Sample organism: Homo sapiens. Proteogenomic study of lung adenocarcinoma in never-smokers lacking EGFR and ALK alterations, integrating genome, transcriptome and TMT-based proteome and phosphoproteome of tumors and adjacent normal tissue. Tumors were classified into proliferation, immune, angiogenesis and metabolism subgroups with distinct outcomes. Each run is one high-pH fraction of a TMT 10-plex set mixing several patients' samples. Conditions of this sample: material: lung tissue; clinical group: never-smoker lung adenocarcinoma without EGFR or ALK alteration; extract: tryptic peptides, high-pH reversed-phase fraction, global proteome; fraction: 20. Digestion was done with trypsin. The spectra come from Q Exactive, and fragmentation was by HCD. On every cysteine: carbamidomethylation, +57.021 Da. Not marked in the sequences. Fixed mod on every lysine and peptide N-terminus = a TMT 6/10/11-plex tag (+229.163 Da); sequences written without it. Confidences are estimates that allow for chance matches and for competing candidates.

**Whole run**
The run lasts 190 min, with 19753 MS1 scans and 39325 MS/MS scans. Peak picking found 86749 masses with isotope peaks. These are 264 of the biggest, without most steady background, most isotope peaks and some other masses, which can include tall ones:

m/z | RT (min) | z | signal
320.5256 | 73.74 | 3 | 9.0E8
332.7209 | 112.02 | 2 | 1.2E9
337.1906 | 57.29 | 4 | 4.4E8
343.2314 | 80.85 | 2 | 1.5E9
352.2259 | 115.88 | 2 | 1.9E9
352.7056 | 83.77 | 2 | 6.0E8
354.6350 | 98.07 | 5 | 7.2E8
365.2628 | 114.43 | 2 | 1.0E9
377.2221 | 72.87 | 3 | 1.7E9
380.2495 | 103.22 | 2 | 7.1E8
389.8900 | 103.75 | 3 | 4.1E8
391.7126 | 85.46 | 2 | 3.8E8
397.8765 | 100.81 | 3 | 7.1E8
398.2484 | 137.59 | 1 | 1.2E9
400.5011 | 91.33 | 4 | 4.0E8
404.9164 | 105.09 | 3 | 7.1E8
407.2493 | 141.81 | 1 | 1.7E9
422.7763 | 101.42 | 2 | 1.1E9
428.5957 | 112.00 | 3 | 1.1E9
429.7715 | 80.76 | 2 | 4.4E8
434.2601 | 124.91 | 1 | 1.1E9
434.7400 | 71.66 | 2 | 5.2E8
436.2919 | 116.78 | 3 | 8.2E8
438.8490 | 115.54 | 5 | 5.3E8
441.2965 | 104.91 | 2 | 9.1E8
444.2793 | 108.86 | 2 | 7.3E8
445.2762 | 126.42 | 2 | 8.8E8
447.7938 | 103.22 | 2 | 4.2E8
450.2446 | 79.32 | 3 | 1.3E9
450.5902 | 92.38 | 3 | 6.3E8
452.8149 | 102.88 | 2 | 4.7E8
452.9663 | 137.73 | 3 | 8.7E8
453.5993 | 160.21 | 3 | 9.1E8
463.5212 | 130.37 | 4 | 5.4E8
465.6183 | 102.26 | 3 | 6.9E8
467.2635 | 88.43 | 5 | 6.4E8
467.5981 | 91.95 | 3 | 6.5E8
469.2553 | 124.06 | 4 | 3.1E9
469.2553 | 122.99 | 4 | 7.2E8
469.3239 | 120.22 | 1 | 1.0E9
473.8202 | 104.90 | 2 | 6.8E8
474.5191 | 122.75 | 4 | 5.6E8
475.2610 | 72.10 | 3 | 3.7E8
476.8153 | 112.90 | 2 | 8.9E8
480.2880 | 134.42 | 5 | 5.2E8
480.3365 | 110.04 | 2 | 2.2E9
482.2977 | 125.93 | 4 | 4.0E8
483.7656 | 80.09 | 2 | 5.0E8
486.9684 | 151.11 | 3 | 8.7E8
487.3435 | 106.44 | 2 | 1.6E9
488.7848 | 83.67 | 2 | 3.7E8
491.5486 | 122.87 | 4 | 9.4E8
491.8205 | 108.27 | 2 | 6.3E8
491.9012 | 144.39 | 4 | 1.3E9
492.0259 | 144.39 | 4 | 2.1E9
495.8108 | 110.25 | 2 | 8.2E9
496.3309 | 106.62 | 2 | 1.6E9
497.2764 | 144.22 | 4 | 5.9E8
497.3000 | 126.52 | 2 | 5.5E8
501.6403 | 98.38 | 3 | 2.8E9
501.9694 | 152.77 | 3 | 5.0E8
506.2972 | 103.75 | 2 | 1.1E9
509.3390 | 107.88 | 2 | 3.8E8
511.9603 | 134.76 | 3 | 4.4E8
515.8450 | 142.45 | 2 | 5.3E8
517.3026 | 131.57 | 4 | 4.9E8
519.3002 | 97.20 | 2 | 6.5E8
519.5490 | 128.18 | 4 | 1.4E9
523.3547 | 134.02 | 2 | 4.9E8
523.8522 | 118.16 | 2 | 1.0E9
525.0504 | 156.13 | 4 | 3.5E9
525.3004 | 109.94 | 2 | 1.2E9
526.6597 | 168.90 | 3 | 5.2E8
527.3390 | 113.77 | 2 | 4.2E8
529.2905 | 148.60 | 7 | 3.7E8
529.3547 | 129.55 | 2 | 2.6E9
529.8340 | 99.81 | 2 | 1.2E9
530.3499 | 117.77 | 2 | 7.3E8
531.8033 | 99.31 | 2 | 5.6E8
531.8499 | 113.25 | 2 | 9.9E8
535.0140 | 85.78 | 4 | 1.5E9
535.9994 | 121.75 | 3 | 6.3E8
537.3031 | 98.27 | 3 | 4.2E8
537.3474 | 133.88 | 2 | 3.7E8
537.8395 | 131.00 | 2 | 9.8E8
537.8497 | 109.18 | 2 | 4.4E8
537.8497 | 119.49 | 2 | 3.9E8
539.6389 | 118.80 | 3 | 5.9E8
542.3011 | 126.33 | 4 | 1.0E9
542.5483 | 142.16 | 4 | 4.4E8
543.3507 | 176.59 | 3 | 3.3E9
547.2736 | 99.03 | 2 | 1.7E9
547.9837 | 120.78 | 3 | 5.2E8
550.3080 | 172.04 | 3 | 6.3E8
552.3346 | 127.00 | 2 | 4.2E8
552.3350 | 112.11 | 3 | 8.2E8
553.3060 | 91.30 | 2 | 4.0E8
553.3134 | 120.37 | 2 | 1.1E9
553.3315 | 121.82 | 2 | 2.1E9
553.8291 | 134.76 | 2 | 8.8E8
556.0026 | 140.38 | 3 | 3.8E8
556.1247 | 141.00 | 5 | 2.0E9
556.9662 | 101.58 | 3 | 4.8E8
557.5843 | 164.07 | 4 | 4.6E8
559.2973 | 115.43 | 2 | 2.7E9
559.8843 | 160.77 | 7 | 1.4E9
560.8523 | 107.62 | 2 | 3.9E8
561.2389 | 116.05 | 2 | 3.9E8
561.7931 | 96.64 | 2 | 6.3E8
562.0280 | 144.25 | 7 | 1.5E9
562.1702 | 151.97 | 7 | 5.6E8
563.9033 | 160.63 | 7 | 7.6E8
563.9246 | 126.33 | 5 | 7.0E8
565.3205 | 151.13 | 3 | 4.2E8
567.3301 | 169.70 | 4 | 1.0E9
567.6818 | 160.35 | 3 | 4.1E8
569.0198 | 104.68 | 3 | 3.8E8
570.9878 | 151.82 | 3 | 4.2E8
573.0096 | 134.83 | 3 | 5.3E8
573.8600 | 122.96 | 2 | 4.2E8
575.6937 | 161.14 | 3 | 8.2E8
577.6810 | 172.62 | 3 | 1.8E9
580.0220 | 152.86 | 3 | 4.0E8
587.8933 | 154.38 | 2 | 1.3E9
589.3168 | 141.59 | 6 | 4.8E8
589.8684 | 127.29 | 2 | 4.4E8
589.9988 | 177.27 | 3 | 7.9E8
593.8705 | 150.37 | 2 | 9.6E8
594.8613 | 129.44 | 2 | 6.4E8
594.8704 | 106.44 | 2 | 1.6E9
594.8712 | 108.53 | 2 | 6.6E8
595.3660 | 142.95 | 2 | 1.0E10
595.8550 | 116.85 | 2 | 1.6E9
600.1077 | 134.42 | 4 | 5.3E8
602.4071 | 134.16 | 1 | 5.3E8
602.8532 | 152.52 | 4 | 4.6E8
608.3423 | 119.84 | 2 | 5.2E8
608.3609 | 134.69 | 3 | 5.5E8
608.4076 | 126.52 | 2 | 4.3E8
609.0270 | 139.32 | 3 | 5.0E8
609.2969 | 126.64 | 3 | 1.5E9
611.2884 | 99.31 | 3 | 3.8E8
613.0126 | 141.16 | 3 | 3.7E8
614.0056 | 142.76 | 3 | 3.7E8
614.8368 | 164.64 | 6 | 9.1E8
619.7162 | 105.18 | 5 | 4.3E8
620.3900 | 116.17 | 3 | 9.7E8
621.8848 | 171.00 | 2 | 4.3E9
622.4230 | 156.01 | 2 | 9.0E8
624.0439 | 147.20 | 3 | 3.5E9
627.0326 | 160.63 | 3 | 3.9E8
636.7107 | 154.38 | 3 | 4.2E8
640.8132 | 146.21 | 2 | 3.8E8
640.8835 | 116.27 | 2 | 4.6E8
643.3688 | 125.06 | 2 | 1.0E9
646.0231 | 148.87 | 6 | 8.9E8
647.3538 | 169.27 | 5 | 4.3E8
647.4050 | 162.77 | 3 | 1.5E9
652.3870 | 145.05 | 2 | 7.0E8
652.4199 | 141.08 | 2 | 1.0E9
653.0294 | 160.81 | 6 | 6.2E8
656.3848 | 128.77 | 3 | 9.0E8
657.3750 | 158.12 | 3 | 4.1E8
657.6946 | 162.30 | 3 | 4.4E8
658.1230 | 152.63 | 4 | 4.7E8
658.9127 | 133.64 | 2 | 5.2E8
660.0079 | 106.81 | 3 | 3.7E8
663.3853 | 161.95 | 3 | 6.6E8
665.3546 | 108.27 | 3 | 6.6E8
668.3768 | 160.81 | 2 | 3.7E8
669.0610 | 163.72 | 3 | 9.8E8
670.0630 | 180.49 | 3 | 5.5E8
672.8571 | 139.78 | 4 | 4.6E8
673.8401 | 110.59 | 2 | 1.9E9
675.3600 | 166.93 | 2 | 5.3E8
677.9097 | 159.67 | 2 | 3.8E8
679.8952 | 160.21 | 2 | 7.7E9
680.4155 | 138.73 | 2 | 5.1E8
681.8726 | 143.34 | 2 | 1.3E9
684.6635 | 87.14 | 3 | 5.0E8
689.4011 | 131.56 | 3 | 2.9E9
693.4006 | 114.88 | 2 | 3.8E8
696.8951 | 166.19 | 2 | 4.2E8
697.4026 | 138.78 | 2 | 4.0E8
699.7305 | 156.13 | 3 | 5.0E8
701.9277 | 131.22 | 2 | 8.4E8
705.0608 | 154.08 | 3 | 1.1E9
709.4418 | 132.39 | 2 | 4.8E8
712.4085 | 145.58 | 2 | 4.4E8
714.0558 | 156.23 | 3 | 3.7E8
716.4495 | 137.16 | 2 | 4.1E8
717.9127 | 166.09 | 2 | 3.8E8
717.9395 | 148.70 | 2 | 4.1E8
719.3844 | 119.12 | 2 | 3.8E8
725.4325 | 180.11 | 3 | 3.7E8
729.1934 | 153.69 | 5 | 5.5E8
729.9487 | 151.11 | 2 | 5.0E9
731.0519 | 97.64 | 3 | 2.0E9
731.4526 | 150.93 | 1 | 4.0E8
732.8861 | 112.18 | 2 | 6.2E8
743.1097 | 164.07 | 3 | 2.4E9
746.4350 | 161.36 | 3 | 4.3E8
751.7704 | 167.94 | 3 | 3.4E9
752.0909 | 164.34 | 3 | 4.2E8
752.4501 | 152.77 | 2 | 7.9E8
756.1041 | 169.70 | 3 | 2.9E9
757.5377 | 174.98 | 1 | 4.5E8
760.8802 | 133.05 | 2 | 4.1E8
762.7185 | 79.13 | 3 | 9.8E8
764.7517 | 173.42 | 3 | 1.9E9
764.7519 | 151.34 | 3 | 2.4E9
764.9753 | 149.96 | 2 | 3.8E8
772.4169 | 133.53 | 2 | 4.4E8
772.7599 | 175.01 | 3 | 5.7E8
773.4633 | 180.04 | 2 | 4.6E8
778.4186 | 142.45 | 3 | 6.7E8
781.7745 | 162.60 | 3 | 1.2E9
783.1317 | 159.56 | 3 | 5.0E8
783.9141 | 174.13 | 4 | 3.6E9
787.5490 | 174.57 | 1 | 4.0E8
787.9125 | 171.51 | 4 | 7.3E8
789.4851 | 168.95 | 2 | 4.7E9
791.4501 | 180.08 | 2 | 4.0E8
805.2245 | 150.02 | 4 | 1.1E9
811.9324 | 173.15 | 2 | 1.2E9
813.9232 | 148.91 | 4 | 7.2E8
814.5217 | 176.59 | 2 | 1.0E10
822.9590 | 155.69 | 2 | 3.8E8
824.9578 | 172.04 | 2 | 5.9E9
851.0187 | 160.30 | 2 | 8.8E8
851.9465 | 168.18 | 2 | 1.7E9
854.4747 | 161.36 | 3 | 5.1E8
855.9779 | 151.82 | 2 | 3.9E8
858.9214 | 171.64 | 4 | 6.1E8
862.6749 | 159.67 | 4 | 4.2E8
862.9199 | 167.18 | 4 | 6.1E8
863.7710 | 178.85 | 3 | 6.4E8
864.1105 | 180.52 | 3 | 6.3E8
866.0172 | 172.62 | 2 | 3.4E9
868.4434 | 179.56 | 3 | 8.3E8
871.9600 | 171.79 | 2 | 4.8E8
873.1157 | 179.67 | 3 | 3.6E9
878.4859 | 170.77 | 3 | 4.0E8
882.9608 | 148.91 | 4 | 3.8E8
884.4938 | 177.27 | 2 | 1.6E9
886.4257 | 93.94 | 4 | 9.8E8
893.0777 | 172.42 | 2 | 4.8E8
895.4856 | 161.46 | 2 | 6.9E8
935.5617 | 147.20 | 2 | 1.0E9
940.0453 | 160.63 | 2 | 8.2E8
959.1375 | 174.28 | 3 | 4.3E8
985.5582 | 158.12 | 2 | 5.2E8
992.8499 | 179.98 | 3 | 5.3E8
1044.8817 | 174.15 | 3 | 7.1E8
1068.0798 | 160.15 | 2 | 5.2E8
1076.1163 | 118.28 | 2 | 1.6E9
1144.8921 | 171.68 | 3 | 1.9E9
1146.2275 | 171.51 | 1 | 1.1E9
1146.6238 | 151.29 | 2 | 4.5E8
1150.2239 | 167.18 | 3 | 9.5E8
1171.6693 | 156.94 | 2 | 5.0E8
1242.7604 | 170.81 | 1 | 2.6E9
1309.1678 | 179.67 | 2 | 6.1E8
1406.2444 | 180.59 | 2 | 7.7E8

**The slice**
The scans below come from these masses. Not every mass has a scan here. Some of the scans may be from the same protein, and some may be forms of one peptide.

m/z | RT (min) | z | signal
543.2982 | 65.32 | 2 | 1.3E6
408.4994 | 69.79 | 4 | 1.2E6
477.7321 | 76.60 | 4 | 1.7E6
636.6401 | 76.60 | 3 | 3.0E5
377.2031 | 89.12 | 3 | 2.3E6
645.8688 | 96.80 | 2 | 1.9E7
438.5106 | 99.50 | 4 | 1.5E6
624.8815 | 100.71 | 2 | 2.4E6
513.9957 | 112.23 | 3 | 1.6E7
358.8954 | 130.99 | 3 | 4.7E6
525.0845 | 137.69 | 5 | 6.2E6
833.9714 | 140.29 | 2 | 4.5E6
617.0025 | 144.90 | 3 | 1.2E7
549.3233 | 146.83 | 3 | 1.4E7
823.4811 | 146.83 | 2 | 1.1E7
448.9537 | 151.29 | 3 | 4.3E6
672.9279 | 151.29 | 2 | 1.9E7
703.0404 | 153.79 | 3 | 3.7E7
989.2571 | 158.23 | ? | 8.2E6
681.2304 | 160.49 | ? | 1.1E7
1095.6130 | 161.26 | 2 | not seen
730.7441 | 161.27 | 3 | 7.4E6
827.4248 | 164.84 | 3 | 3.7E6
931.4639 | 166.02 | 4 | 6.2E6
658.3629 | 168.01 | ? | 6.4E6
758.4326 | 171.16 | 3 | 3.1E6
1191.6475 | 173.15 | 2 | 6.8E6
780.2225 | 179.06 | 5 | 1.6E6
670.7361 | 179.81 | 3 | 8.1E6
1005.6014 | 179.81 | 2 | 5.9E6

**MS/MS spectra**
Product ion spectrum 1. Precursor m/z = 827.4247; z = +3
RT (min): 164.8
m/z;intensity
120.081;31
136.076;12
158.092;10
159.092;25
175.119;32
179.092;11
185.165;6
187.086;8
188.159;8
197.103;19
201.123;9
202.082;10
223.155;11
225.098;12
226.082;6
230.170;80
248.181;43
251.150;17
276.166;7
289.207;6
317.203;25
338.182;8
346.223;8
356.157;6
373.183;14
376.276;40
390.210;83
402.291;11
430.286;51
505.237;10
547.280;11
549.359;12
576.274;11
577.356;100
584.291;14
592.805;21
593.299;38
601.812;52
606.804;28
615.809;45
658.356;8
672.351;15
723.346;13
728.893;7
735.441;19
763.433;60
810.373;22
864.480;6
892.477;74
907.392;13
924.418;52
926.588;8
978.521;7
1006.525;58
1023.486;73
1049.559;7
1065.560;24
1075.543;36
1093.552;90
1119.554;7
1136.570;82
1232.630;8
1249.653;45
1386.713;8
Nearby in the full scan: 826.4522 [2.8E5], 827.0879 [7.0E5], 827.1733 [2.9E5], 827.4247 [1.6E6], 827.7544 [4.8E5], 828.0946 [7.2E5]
Sequence: SLFWENSHLLVNSFADNTR at M+1, 0.99
Matched peaks: immonium F at 120.081; y1-NH3 at 158.092; immonium W at 159.092; y1 at 175.119; int. SH-CO at 197.103; int. NS at 202.082; int. HL-CO at 223.155; int. SH at 225.098; whole tag at 230.170; int. HL at 251.150; y2 at 276.166; a1 at 289.207; b1 at 317.203; int. SHL at 338.182; y3-NH3 at 373.183; y3 at 390.210; a2 at 402.291; b2 at 430.286; y4 at 505.237; a3 at 549.359; y5 at 576.274; b3 at 577.356; b8-H2O^2+ at 606.804; b8^2+ at 615.809; b9^2+ at 672.351; y6 at 723.346; b10^2+ at 728.893; a4 at 735.441; b4 at 763.433; y7 at 810.373; a5 at 864.480; b5 at 892.477; y8-NH3 at 907.392; y8 at 924.418; a6 at 978.521; b6 at 1006.525; y9 at 1023.486; a7 at 1065.560; b7-H2O at 1075.543; b7 at 1093.552; y10 at 1136.570; y11-NH3 at 1232.630; y11 at 1249.653; y12 at 1386.713

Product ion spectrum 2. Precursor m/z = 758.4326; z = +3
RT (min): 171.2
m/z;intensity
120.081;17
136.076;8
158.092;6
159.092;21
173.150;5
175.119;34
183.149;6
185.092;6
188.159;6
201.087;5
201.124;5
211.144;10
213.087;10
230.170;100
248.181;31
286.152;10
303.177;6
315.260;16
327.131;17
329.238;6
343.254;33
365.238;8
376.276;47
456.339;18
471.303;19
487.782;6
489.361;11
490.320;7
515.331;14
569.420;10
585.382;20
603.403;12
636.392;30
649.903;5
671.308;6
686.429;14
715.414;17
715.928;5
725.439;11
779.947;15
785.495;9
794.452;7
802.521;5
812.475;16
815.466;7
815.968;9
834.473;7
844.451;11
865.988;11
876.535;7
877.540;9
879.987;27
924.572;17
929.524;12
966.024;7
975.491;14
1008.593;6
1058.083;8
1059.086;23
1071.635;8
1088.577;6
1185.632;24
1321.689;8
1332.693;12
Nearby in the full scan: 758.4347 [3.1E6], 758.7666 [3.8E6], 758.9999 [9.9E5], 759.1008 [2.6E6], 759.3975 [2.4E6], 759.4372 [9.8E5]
Sequence: LLETVRFPLMEAEVLQR, 0.99
Matched peaks: immonium F at 120.081; y1-NH3 at 158.092; y1 at 175.119; int. PL-CO at 183.149; int. EA at 201.087; int. TV at 201.124; int. PL at 211.144; whole tag at 230.170; y2-NH3 at 286.152; y2 at 303.177; a1 at 315.260; b1 at 343.254; b2 at 456.339; b6^2+ at 471.303; y4 at 515.331; b3 at 585.382; b9^2+ at 649.903; int. PLMEAE at 671.308; b4 at 686.429; y6 at 715.414; b11^2+ at 779.947; b5 at 785.495; b12^2+ at 815.466; b12^2+ isotope at 815.968; y7 at 844.451; b13^2+ at 879.987; b6-NH3 at 924.572; b14^2+ at 929.524; y16^2+ at 966.024; y8 at 975.491; b7-NH3 at 1071.635; y9 at 1088.577; y10 at 1185.632; y11 at 1332.693

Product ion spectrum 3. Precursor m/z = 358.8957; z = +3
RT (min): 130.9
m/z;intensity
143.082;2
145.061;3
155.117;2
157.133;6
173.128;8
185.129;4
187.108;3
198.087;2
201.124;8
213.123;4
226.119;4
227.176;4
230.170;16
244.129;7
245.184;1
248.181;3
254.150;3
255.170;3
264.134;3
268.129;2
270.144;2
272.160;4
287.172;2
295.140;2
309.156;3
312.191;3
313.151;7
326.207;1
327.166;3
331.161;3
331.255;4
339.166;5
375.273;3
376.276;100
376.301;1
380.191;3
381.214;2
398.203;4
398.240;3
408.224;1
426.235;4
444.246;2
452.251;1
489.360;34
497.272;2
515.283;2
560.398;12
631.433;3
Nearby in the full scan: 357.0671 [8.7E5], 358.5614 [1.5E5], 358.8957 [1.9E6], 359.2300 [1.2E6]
Sequence: none found

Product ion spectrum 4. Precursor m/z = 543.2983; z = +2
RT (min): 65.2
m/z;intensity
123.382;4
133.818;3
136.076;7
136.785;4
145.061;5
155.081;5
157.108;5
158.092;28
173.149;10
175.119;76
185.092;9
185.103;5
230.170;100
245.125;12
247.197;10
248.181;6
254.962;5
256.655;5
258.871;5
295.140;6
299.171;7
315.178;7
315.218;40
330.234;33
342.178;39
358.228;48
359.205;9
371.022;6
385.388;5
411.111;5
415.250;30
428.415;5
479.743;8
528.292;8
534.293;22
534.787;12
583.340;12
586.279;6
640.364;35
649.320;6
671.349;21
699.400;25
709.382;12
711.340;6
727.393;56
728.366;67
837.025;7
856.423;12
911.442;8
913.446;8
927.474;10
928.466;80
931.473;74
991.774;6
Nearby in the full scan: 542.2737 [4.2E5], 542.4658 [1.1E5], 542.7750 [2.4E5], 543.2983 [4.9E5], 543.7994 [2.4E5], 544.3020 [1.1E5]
Sequence: QGPAGSPSR, 0.99
Matched peaks: int. GS at 145.061; int. GP at 155.081; y1-H2O at 157.108; y1-NH3 at 158.092; y1 at 175.119; int. SP at 185.092; whole tag at 230.170; y2-NH3 at 245.125; a1 at 330.234; y3-NH3 at 342.178; b1 at 358.228; y3 at 359.205; b2 at 415.250; precursor-H2O^2+ at 534.293; precursor-NH3^2+ at 534.787; b4 at 583.340; b5 at 640.364; y7 at 671.349; a6 at 699.400; b6-H2O at 709.382; y8-NH3 at 711.340; b6 at 727.393; y8 at 728.366

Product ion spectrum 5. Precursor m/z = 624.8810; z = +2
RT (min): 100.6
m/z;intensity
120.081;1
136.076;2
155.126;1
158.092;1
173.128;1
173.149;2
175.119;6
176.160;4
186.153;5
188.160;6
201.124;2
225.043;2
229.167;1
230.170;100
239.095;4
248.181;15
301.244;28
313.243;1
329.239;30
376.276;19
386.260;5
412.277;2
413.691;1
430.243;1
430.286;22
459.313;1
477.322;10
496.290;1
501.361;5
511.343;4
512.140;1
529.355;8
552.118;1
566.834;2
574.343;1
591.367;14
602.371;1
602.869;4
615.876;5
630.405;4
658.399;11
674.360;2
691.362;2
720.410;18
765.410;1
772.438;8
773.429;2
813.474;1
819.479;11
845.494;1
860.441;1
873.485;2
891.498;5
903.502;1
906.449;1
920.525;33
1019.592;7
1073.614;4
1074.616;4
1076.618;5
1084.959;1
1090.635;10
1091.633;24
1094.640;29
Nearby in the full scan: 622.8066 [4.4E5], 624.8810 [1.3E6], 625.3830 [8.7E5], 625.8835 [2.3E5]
Sequence: VTVENTK, 0.99
Matched peaks: int. TV-CO at 173.128; int. TV at 201.124; whole tag at 230.170; a1 at 301.244; b1 at 329.239; y1 at 376.276; b2-H2O at 412.277; b2 at 430.286; y2-H2O at 459.313; y2 at 477.322; a3 at 501.361; b3-H2O at 511.343; b3 at 529.355; y3-NH3 at 574.343; y3 at 591.367; precursor-H2O^2+ at 615.876; a4 at 630.405; b4 at 658.399; y4 at 720.410; b5 at 772.438; y5 at 819.479; a6 at 845.494; b6 at 873.485; y6-NH3 at 903.502; y6 at 920.525

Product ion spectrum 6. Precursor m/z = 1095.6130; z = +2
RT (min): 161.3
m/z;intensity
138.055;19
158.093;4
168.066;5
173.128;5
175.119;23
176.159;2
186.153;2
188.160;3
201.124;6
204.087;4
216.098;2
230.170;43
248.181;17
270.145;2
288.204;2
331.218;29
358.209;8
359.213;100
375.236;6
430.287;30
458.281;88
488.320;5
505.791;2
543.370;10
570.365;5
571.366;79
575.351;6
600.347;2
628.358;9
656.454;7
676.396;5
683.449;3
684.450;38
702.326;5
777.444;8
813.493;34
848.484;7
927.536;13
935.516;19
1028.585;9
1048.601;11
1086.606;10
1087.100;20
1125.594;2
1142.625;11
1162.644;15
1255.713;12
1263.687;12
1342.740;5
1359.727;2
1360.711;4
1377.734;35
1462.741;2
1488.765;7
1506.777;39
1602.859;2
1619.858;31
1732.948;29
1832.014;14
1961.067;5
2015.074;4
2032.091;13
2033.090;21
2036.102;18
Sequence: EVLLENTNLSATTSLSLR, 0.99
Matched peaks: y1-NH3 at 158.093; int. LS-CO at 173.128; y1 at 175.119; int. LS at 201.124; int. NT at 216.098; whole tag at 230.170; y2 at 288.204; a1 at 331.218; y3-NH3 at 358.209; b1 at 359.213; y3 at 375.236; a2 at 430.287; b2 at 458.281; y4 at 488.320; a3 at 543.370; b3 at 571.366; y5 at 575.351; a4 at 656.454; y6 at 676.396; b4 at 684.450; y7 at 777.444; b5 at 813.493; y8 at 848.484; b6 at 927.536; y9 at 935.516; b7 at 1028.585; y10 at 1048.601; precursor-H2O^2+ at 1086.606; precursor-NH3^2+ at 1087.100; b8-NH3 at 1125.594; b8 at 1142.625; y11 at 1162.644; b9 at 1255.713; y12 at 1263.687; b10 at 1342.740; y13-H2O at 1359.727; y13-NH3 at 1360.711; y13 at 1377.734; y14-H2O at 1488.765; y14 at 1506.777; y15 at 1619.858; y16 at 1732.948; y17 at 1832.014

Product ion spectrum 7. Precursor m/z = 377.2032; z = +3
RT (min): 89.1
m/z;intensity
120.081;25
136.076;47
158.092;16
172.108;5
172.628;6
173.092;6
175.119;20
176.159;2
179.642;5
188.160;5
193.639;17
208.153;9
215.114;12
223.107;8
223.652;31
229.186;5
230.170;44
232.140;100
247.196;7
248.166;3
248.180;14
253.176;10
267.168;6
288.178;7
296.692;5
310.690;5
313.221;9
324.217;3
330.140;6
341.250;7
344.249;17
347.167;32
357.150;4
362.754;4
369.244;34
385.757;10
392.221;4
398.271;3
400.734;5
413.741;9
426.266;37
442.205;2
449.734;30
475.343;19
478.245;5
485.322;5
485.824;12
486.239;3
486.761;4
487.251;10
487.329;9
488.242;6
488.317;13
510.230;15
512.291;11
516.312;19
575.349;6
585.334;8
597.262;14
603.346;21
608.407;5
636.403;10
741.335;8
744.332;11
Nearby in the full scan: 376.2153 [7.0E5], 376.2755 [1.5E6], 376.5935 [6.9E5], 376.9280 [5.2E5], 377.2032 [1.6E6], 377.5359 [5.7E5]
Sequence: RFSYDGR, 0.99
Matched peaks: immonium F at 120.081; immonium Y at 136.076; y1-NH3 at 158.092; y1 at 175.119; b1^2+ at 193.639; y2-NH3 at 215.114; whole tag at 230.170; y2 at 232.140; b3^2+ at 310.690; y3-NH3 at 330.140; y3 at 347.167; b4^2+ at 392.221; b5^2+ at 449.734; b6^2+ at 478.245; y4 at 510.230; b2-NH3 at 516.312; y5 at 597.262; b3-NH3 at 603.346; y6 at 744.332

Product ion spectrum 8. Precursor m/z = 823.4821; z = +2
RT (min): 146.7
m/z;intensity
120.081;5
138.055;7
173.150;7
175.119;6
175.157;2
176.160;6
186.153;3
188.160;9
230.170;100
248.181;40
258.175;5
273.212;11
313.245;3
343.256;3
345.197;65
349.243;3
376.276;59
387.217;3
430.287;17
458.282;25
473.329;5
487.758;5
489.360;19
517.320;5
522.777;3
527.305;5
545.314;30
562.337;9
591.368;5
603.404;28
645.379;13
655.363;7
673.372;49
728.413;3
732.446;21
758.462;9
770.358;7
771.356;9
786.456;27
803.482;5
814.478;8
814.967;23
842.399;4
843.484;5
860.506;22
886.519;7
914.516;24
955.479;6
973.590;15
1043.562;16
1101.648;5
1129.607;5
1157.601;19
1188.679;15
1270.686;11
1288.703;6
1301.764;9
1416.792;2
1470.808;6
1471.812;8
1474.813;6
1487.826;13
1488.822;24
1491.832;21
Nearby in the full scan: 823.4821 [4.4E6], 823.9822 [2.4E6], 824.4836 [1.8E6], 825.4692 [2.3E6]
Sequence: DLSQLQENLK, 0.99
Matched peaks: whole tag at 230.170; b1 at 345.197; y1 at 376.276; a2 at 430.287; b2 at 458.282; y2 at 489.360; a3 at 517.320; b3-H2O at 527.305; b3 at 545.314; y3 at 603.404; a4 at 645.379; b4-H2O at 655.363; b4 at 673.372; y4 at 732.446; a5 at 758.462; b5 at 786.456; precursor-H2O^2+ at 814.478; precursor-NH3^2+ at 814.967; y5-NH3 at 843.484; y5 at 860.506; a6 at 886.519; b6 at 914.516; y6 at 973.590; b7 at 1043.562; y7 at 1101.648; a8 at 1129.607; b8 at 1157.601; y8 at 1188.679; b9 at 1270.686; y9 at 1301.764

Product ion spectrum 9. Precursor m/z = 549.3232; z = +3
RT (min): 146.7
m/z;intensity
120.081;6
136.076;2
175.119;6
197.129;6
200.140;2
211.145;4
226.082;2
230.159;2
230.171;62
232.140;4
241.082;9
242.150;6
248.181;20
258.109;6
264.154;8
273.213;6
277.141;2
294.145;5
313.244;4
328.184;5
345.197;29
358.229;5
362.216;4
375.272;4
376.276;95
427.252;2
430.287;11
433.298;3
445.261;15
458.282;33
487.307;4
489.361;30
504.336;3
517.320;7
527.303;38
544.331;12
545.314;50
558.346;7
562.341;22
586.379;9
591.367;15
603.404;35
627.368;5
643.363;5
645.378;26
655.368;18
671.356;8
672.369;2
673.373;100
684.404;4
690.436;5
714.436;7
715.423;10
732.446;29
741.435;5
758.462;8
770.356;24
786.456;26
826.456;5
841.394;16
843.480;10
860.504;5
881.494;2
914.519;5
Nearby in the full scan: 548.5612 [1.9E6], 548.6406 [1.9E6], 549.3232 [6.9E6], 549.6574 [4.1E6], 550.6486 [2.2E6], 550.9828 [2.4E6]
The same neutral mass as scan 8, at another charge and at about the same time. Shared peaks include scan 8's b4, b5, b6, y1, y2, y3, y4 and y5.
Sequence: DLSQLQENLK, 0.99
Matched peaks: whole tag at 230.171; int. QL at 242.150; int. QE at 258.109; b1 at 345.197; y1 at 376.276; a2 at 430.287; b2 at 458.282; y2 at 489.361; a3 at 517.320; b3-H2O at 527.303; b3 at 545.314; y3-NH3 at 586.379; y3 at 603.404; a4 at 645.378; b4-H2O at 655.368; b4 at 673.373; y4-H2O at 714.436; y4-NH3 at 715.423; y4 at 732.446; a5 at 758.462; b5 at 786.456; y5-NH3 at 843.480; y5 at 860.504; b6 at 914.519

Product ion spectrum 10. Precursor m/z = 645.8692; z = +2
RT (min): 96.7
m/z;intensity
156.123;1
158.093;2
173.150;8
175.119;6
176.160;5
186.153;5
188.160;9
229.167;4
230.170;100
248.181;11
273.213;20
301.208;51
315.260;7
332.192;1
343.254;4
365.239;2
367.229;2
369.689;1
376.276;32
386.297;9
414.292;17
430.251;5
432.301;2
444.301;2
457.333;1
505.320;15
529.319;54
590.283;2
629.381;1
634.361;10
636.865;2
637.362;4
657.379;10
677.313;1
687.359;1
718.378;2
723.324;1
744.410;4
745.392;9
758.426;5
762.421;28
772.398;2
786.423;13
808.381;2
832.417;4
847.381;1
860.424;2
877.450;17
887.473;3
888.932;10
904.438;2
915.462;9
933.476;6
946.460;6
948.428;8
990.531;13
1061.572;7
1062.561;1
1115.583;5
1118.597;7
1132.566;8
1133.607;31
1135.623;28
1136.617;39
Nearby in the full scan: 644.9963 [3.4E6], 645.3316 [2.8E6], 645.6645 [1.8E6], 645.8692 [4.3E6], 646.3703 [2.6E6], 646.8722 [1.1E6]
Sequence: AIDQEEK, 0.99
Matched peaks: whole tag at 230.170; a1 at 273.213; b1 at 301.208; y1 at 376.276; a2 at 386.297; b2 at 414.292; y2 at 505.320; b3 at 529.319; a4 at 629.381; y3 at 634.361; precursor-H2O^2+ at 636.865; precursor-NH3^2+ at 637.362; b4 at 657.379; y4-H2O at 744.410; y4-NH3 at 745.392; a5 at 758.426; y4 at 762.421; b5 at 786.423; y5-NH3 at 860.424; y5 at 877.450; a6 at 887.473; b6 at 915.462; y6 at 990.531

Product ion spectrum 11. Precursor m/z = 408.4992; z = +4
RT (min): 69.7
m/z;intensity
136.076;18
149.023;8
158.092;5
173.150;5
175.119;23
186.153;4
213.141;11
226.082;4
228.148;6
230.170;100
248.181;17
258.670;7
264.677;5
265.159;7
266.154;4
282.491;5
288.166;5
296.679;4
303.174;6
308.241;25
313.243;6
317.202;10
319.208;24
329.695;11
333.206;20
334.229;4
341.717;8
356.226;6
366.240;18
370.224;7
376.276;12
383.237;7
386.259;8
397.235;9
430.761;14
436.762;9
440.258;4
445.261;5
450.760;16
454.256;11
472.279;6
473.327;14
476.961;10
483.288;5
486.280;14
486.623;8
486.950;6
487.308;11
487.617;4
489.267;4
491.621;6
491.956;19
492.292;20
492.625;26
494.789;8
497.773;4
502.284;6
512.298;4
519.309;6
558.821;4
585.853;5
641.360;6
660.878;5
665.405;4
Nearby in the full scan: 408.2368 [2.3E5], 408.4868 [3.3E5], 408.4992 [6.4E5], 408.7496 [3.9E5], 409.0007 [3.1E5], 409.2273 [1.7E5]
Sequence: SQGRLEAQKR, 0.99
Matched peaks: y1-NH3 at 158.092; y1 at 175.119; whole tag at 230.170; b1 at 317.202; b4^2+ at 329.695; y4^2+ at 366.240; y5^2+ at 430.761; b2 at 445.261; b6^2+ at 450.760; b7^2+ at 486.280; y6^2+ at 487.308; b3 at 502.284; b4-NH3 at 641.360

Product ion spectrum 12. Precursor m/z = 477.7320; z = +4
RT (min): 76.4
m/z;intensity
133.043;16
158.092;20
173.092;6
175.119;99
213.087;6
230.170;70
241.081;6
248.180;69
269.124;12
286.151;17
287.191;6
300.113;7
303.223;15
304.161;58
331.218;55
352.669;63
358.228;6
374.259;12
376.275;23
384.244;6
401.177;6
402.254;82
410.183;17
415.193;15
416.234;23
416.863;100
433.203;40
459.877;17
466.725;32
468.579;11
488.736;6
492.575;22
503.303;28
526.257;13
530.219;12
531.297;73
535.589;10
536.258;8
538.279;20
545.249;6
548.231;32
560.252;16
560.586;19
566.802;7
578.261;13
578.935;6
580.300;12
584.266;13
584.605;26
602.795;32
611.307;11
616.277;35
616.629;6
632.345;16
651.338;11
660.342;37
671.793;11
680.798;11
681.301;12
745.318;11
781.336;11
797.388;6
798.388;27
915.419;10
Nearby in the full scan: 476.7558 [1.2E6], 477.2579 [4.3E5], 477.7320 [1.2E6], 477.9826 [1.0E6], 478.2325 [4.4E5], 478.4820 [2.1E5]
Sequence: TAEECRLDRDEER, 0.99
Matched peaks: immonium C(cam) at 133.043; y1-NH3 at 158.092; y1 at 175.119; whole tag at 230.170; y2-H2O at 286.151; a1 at 303.223; y2 at 304.161; b1 at 331.218; y5^2+ at 352.669; a2 at 374.259; b2-H2O at 384.244; y6-H2O^2+ at 401.177; b2 at 402.254; y6^2+ at 410.183; y3-H2O at 415.193; y9^3+ at 416.863; y3 at 433.203; y10^3+ at 459.877; y7^2+ at 466.725; b6^2+ at 488.736; b10^3+ at 492.575; a3 at 503.303; y4-H2O at 530.219; b3 at 531.297; b11^3+ at 535.589; y8-NH3^2+ at 536.258; int. CRLD at 545.249; y4 at 548.231; b8^2+ at 602.795; y9-NH3^2+ at 616.277; a4 at 632.345; b4 at 660.342; y10-NH3^2+ at 680.798; y10-NH3^2+ isotope at 681.301; y11-NH3^2+ at 745.318; y7-NH3 at 915.419

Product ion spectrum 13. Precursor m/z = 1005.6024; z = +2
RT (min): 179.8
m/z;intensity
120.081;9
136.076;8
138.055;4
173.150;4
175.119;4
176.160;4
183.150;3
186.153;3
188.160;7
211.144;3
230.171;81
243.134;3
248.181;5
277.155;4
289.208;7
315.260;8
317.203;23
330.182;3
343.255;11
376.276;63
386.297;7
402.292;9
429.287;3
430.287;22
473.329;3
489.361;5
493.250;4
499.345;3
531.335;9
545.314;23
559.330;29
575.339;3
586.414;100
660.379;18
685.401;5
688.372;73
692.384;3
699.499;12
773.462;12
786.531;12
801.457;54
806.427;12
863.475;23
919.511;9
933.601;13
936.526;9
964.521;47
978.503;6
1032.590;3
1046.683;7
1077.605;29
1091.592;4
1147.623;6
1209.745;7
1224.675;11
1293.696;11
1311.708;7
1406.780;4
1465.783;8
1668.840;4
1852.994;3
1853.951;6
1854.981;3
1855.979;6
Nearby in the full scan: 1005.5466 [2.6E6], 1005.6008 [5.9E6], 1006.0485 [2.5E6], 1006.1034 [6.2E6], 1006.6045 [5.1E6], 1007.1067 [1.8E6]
Sequence: SLEEIYLFSLPIK, 0.99
Matched peaks: immonium F at 120.081; immonium Y at 136.076; int. LP-CO at 183.150; int. LP at 211.144; whole tag at 230.171; int. LE at 243.134; int. IY at 277.155; a1 at 289.208; b1 at 317.203; y1 at 376.276; a2 at 402.292; b2 at 430.287; y2 at 489.361; a3 at 531.335; b3 at 559.330; y3 at 586.414; a4 at 660.379; b4 at 688.372; y4 at 699.499; a5 at 773.462; y5 at 786.531; b5 at 801.457; y6 at 933.601; a6 at 936.526; b6 at 964.521; y7 at 1046.683; b7 at 1077.605; y8 at 1209.745; b8 at 1224.675; b9-H2O at 1293.696; b9 at 1311.708; b10-H2O at 1406.780

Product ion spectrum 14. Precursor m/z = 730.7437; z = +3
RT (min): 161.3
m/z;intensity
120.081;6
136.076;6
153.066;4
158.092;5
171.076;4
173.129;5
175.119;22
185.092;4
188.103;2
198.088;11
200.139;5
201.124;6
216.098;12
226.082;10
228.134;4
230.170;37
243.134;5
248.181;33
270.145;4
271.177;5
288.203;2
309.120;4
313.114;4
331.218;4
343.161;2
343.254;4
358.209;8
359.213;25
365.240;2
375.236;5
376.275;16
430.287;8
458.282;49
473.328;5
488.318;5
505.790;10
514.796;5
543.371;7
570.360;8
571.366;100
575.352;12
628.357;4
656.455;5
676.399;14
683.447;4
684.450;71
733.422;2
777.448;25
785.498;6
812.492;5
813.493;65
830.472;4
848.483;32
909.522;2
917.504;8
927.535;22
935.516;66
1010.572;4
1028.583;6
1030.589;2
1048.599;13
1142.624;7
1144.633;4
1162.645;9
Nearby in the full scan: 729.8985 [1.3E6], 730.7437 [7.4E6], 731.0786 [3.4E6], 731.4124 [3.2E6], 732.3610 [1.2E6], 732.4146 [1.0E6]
The same neutral mass as scan 6, in a different charge state and at about the same time. The peaks in common include that scan's y4, y5, y6, y7, y8, y9, y10 and y11.
Sequence: EVLLENTNLSATTSLSLR, 0.99
Matched peaks: y1-NH3 at 158.092; int. LS-CO at 173.129; y1 at 175.119; int. NT-CO at 188.103; int. NT-H2O at 198.088; int. NL-CO at 200.139; int. LS at 201.124; int. NT at 216.098; int. NL at 228.134; whole tag at 230.170; int. LE at 243.134; y2-NH3 at 271.177; y2 at 288.203; a1 at 331.218; y3-NH3 at 358.209; b1 at 359.213; y3 at 375.236; a2 at 430.287; b2 at 458.282; y4 at 488.318; a3 at 543.371; b3 at 571.366; y5 at 575.352; a4 at 656.455; y6 at 676.399; b4 at 684.450; y7 at 777.448; a5 at 785.498; b5 at 813.493; y8-H2O at 830.472; y8 at 848.483; b6-H2O at 909.522; y9-H2O at 917.504; b6 at 927.535; y9 at 935.516; b7-H2O at 1010.572; b7 at 1028.583; y10-H2O at 1030.589; y10 at 1048.599; b8 at 1142.624; y11-H2O at 1144.633; y11 at 1162.645

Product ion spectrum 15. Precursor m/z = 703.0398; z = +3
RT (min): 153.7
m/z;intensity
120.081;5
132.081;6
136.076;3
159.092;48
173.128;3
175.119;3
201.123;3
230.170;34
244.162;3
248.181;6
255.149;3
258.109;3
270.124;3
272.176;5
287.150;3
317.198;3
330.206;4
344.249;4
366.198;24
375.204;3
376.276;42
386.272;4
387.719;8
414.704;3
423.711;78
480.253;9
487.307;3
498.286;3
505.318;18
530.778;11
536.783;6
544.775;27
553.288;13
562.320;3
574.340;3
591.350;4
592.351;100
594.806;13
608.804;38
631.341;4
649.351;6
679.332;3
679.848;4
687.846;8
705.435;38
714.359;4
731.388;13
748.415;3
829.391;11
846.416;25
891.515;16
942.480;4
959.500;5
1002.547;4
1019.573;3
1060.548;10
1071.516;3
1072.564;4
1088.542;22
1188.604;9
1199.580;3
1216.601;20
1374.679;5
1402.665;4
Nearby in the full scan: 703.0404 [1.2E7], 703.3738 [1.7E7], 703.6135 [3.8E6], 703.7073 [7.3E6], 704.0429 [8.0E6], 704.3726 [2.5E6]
Sequence: RETDDLEQWISEK, 0.99
Matched peaks: immonium W at 159.092; int. IS-CO at 173.128; int. IS at 201.123; whole tag at 230.170; int. EQ at 258.109; b4^2+ at 366.198; y1 at 376.276; b1 at 386.272; b5-H2O^2+ at 414.704; b5^2+ at 423.711; b6^2+ at 480.253; y2-H2O at 487.307; b2-NH3 at 498.286; y2 at 505.318; b7^2+ at 544.775; y3-H2O at 574.340; y3 at 592.351; b8^2+ at 608.804; y4 at 705.435; b4-NH3 at 714.359; b4 at 731.388; b5-NH3 at 829.391; b5 at 846.416; y5 at 891.515; b6-NH3 at 942.480; b6 at 959.500; y6-NH3 at 1002.547; y6 at 1019.573; a7 at 1060.548; b7-NH3 at 1071.516; b7 at 1088.542; a8 at 1188.604; b8-NH3 at 1199.580; b8 at 1216.601

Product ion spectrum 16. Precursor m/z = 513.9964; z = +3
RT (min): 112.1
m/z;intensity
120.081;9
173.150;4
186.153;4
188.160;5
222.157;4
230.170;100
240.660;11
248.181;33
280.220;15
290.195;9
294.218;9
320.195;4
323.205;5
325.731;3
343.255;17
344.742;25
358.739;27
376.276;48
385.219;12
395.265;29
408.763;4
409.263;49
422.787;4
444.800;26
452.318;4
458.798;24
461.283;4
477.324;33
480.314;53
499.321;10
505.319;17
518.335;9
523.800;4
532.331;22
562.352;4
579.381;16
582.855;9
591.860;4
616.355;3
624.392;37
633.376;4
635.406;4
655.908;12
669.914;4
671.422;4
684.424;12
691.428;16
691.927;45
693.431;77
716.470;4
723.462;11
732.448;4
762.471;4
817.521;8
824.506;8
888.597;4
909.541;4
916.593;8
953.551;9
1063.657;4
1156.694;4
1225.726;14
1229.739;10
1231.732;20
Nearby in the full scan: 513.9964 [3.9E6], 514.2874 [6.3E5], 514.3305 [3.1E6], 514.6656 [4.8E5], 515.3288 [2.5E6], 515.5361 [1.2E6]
Sequence: KETVFTK, 0.99
Matched peaks: immonium F at 120.081; whole tag at 230.170; b1^2+ at 294.218; b2^2+ at 358.739; y1 at 376.276; b3^2+ at 409.263; b4^2+ at 458.798; y2 at 477.324; b5^2+ at 532.331; b6^2+ at 582.855; y3 at 624.392; b2 at 716.470; y4 at 723.462; b3 at 817.521; y5 at 824.506; a4 at 888.597; b4 at 916.593; y6 at 953.551; b5 at 1063.657

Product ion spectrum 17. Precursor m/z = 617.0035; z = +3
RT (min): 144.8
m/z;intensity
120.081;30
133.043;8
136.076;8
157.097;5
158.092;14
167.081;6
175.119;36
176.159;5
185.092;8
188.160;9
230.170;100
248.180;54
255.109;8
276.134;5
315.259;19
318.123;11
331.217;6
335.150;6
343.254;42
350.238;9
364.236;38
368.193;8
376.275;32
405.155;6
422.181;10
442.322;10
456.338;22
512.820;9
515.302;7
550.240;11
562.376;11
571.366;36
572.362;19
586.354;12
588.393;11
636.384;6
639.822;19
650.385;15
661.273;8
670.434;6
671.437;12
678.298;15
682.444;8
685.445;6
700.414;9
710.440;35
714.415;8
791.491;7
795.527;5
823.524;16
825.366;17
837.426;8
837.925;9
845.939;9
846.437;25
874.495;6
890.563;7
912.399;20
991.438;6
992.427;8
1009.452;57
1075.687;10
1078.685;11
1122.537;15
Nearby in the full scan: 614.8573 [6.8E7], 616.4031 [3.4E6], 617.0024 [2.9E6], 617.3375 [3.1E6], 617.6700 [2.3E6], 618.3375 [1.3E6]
Sequence: LLDRLPSFQQSCR, 0.99
Matched peaks: immonium F at 120.081; immonium C(cam) at 133.043; int. PS-CO at 157.097; y1-NH3 at 158.092; int. PS-H2O at 167.081; y1 at 175.119; int. PS at 185.092; whole tag at 230.170; int. FQ at 276.134; a1 at 315.259; y2-NH3 at 318.123; y2 at 335.150; b1 at 343.254; b4^2+ at 364.236; y3-NH3 at 405.155; y3 at 422.181; b2 at 456.338; b7^2+ at 512.820; y4 at 550.240; b3 at 571.366; b8^2+ at 586.354; y10^2+ at 639.822; b9^2+ at 650.385; y5-NH3 at 661.273; y5 at 678.298; b4-NH3 at 710.440; b10^2+ at 714.415; b5-NH3 at 823.524; y6 at 825.366; y7 at 912.399; y8-H2O at 991.438; y8-NH3 at 992.427; y8 at 1009.452; y9 at 1122.537

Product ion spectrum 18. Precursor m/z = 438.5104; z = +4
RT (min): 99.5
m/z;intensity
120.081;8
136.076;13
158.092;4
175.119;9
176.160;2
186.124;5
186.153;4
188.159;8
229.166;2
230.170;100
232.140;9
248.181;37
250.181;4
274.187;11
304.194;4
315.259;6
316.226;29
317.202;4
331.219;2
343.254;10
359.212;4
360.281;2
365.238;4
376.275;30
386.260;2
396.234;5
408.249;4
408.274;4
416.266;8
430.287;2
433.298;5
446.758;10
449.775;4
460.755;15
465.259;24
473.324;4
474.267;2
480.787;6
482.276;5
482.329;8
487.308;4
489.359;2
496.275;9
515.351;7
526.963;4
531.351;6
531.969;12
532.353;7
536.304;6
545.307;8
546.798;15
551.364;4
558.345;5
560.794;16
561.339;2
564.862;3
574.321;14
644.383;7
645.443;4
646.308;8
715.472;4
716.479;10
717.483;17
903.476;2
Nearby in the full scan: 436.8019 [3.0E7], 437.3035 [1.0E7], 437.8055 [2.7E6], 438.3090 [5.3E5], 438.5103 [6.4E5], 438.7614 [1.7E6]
Sequence: LRYEEAEVRK, 0.99
Matched peaks: immonium Y at 136.076; whole tag at 230.170; b2^2+ at 250.181; a1 at 315.259; y3^2+ at 316.226; b1 at 343.254; y1 at 376.275; b4^2+ at 396.234; y5^2+ at 416.266; b5^2+ at 460.755; y6^2+ at 480.787; b2-NH3 at 482.329; b6^2+ at 496.275; y2-NH3 at 515.351; y7-H2O^2+ at 536.304; y7^2+ at 545.307; b7^2+ at 560.794; b5-NH3 at 903.476

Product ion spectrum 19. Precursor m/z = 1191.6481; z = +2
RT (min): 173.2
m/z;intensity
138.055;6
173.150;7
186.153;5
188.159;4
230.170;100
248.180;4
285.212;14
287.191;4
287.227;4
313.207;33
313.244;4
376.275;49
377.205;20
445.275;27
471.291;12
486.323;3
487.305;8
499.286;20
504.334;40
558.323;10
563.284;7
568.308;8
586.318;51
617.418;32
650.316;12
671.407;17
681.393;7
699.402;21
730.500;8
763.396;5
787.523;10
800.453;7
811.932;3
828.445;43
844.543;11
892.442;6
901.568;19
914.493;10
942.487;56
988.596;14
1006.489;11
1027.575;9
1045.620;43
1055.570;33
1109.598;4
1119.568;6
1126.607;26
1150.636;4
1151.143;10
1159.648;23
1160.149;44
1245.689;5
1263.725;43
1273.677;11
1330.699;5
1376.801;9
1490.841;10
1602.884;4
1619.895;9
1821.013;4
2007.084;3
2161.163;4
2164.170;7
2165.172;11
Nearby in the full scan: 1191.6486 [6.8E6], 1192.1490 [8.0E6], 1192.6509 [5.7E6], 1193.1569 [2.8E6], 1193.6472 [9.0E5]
Sequence: M(+15.99)WSIENIAFGSGGGLLQK, 0.99
Matched peaks: whole tag at 230.170; y1 at 376.275; b1 at 377.205; y2-H2O at 486.323; y2-NH3 at 487.305; b2-CH4SO at 499.286; y2 at 504.334; b2 at 563.284; b3-CH4SO at 586.318; y3 at 617.418; b3 at 650.316; b4-CH4SO at 699.402; y4 at 730.500; b4 at 763.396; y5 at 787.523; b5-CH4SO at 828.445; y6 at 844.543; b5 at 892.442; y7 at 901.568; b6-CH4SO at 942.487; y8 at 988.596; b6 at 1006.489; y9 at 1045.620; b7-CH4SO at 1055.570; b7 at 1119.568; b8-CH4SO at 1126.607; precursor-CH4SO^2+ at 1159.648; precursor-CH4SO^2+ isotope at 1160.149; y11 at 1263.725; b9-CH4SO at 1273.677; b10-CH4SO at 1330.699; y12 at 1376.801; y13 at 1490.841; y14 at 1619.895

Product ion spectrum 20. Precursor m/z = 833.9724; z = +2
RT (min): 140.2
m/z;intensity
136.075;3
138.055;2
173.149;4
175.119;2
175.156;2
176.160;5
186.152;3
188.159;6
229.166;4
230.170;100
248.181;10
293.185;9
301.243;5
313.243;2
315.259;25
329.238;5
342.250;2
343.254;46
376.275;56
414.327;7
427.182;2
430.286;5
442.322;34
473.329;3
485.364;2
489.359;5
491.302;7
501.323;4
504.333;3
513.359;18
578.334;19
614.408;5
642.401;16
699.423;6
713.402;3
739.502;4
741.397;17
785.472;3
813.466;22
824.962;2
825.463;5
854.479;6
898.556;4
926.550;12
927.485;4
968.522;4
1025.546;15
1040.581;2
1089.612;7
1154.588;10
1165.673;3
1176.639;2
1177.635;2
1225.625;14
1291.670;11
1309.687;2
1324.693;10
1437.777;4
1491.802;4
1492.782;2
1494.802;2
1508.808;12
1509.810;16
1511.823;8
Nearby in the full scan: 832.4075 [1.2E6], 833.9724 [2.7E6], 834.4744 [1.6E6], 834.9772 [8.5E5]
Sequence: LVAEGNLYSDK, 0.99
Matched peaks: immonium Y at 136.075; whole tag at 230.170; a1 at 315.259; b1 at 343.254; y1 at 376.275; a2 at 414.327; b2 at 442.322; a3 at 485.364; y2 at 491.302; b3 at 513.359; y3 at 578.334; a4 at 614.408; b4 at 642.401; b5 at 699.423; y4 at 741.397; a6 at 785.472; b6 at 813.466; precursor-H2O^2+ at 824.962; precursor-NH3^2+ at 825.463; y5 at 854.479; a7 at 898.556; b7 at 926.550; y6 at 968.522; y7 at 1025.546; b8 at 1089.612; y8 at 1154.588; b9 at 1176.639; y9 at 1225.625; b10 at 1291.670; y10 at 1324.693
Likely co-fragmented peptide: VTAPDVDLHLK/2 at m/z 833.50, with b2 at 430.286; y2 at 489.359; b3 at 501.323; b5 at 713.402; y4 at 739.502; b8 at 1040.581; y8 at 1165.673; b9 at 1177.635

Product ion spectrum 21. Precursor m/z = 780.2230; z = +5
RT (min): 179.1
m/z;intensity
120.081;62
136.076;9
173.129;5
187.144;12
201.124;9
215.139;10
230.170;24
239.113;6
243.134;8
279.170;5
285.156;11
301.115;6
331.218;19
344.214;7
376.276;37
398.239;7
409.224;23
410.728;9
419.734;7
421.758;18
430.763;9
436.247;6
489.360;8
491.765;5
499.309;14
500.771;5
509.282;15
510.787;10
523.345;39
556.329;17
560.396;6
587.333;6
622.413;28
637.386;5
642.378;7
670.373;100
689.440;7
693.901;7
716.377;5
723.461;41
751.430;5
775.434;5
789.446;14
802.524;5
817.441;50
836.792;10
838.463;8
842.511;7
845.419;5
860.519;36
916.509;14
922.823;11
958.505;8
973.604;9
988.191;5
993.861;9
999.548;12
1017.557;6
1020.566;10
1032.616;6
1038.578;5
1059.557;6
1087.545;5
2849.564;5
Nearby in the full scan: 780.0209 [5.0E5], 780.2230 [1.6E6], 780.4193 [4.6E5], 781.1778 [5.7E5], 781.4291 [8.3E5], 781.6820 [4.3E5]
Sequence: TPAGNFVTLEEGKGDLEEYGQDLLHTVFK at M+2, 0.99
Matched peaks: immonium F at 120.081; immonium Y at 136.076; int. VT-CO at 173.129; int. TL-CO at 187.144; int. VT at 201.124; int. TL at 215.139; whole tag at 230.170; int. HT at 239.113; int. LE at 243.134; int. GQD at 301.115; b1 at 331.218; y1 at 376.276; y5-H2O^2+ at 421.758; y5^2+ at 430.763; b3 at 499.309; y2 at 523.345; b4 at 556.329; int. GKGD at 587.333; y3 at 622.413; a5 at 642.378; b5 at 670.373; y10^2+ at 693.901; y4 at 723.461; y11^2+ at 775.434; a6 at 789.446; b6 at 817.441; y5-H2O at 842.511; y5 at 860.519; b7 at 916.509; y6 at 973.604; y22^3+ at 993.861; b8-H2O at 999.548; b8 at 1017.557

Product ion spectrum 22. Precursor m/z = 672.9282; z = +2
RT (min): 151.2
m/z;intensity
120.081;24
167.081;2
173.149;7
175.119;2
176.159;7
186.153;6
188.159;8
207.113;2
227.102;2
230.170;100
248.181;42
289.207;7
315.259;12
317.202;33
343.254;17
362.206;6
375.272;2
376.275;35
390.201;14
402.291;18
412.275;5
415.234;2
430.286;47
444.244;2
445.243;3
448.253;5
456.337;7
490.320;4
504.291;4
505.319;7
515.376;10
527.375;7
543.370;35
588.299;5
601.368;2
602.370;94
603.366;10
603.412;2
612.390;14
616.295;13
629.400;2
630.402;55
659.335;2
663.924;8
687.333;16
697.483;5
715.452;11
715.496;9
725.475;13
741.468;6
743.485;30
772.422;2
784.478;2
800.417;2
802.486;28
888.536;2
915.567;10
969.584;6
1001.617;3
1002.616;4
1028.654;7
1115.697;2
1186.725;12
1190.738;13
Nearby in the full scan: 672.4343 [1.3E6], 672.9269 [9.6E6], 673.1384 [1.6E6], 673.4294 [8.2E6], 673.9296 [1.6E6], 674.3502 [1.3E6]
Sequence: SLLSLPEK, 0.99
Matched peaks: int. PE at 227.102; whole tag at 230.170; a1 at 289.207; b1 at 317.202; y1 at 376.275; a2 at 402.291; b2-H2O at 412.275; b2 at 430.286; y2 at 505.319; a3 at 515.376; b3 at 543.370; y3 at 602.370; b4-H2O at 612.390; b4 at 630.402; precursor-H2O^2+ at 663.924; y4 at 715.452; a5 at 715.496; b5-H2O at 725.475; b5 at 743.485; y5-H2O at 784.478; y5 at 802.486; y6 at 915.567; b7 at 969.584; y7 at 1028.654

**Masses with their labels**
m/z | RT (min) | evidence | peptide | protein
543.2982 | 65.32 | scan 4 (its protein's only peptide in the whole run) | QGPAGSPSR | TELO2 (rests on one peptide)
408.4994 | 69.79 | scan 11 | SQGRLEAQKR | NUCB1
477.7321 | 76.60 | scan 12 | TAEECRLDRDEER | USP8
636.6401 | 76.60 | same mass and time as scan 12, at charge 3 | TAEECRLDRDEER | USP8
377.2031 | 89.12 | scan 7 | RFSYDGR | USP8
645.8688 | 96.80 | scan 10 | AIDQEEK | LPCAT1
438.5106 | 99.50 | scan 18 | LRYEEAEVRK | USP8
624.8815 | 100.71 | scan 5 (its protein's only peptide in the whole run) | VTVENTK | ZC3H13 (rests on one peptide)
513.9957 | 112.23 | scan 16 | KETVFTK | RPS2
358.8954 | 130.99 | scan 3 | unknown | -
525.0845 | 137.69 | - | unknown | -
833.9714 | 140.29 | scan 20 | LVAEGNLYSDK | SPTB
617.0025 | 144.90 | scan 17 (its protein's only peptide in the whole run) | LLDRLPSFQQSCR | COG8 (rests on one peptide)
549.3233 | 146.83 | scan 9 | DLSQLQENLK | CCAR1
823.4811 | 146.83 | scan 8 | DLSQLQENLK | CCAR1
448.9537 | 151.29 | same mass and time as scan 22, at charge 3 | SLLSLPEK | CCAR1
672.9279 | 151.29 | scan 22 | SLLSLPEK | CCAR1
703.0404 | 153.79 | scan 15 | RETDDLEQWISEK | SPTB
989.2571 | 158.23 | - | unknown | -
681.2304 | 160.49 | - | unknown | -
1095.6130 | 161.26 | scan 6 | EVLLENTNLSATTSLSLR | SKIC2
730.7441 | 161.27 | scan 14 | EVLLENTNLSATTSLSLR | SKIC2
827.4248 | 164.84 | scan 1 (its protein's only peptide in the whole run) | SLFWENSHLLVNSFADNTR at M+1 | BST1 (rests on one peptide)
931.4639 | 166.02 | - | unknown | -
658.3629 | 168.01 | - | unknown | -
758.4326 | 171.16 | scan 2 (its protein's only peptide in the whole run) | LLETVRFPLMEAEVLQR | KLHL22 (rests on one peptide)
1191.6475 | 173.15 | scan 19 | M(+15.99)WSIENIAFGSGGGLLQK | NAMPT
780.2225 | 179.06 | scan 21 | TPAGNFVTLEEGKGDLEEYGQDLLHTVFK at M+2 | NAMPT
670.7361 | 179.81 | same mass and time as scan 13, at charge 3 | SLEEIYLFSLPIK | RPS2
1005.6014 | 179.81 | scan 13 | SLEEIYLFSLPIK | RPS2

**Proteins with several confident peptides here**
- Scans 7, 12 and 18: 3 peptides of Ubiquitin carboxyl-terminal hydrolase 8 (USP8, P40818). These scans cover residues 46-58, 111-120 and 1013-1019 of its 1118 residues.
- Scans 8, 9 and 22: 2 peptides of Cell division cycle and apoptosis regulator protein 1 (CCAR1, Q8IX12). These scans cover residues 789-796 and 1089-1098 of its 1150 residues.
- Scans 13 and 16: 2 peptides of Small ribosomal subunit protein uS5 (RPS2, P15880). These scans cover residues 77-89 and 257-263 of its 293 residues.
- Scans 15 and 20: 2 peptides of Spectrin beta chain, erythrocytic (SPTB, P11277). These scans cover residues 1234-1244 and 1697-1709 of its 2137 residues.
- Scans 19 and 21: 2 peptides of Nicotinamide phosphoribosyltransferase (NAMPT, P43490). These scans cover residues 372-389 and 435-463 of its 491 residues.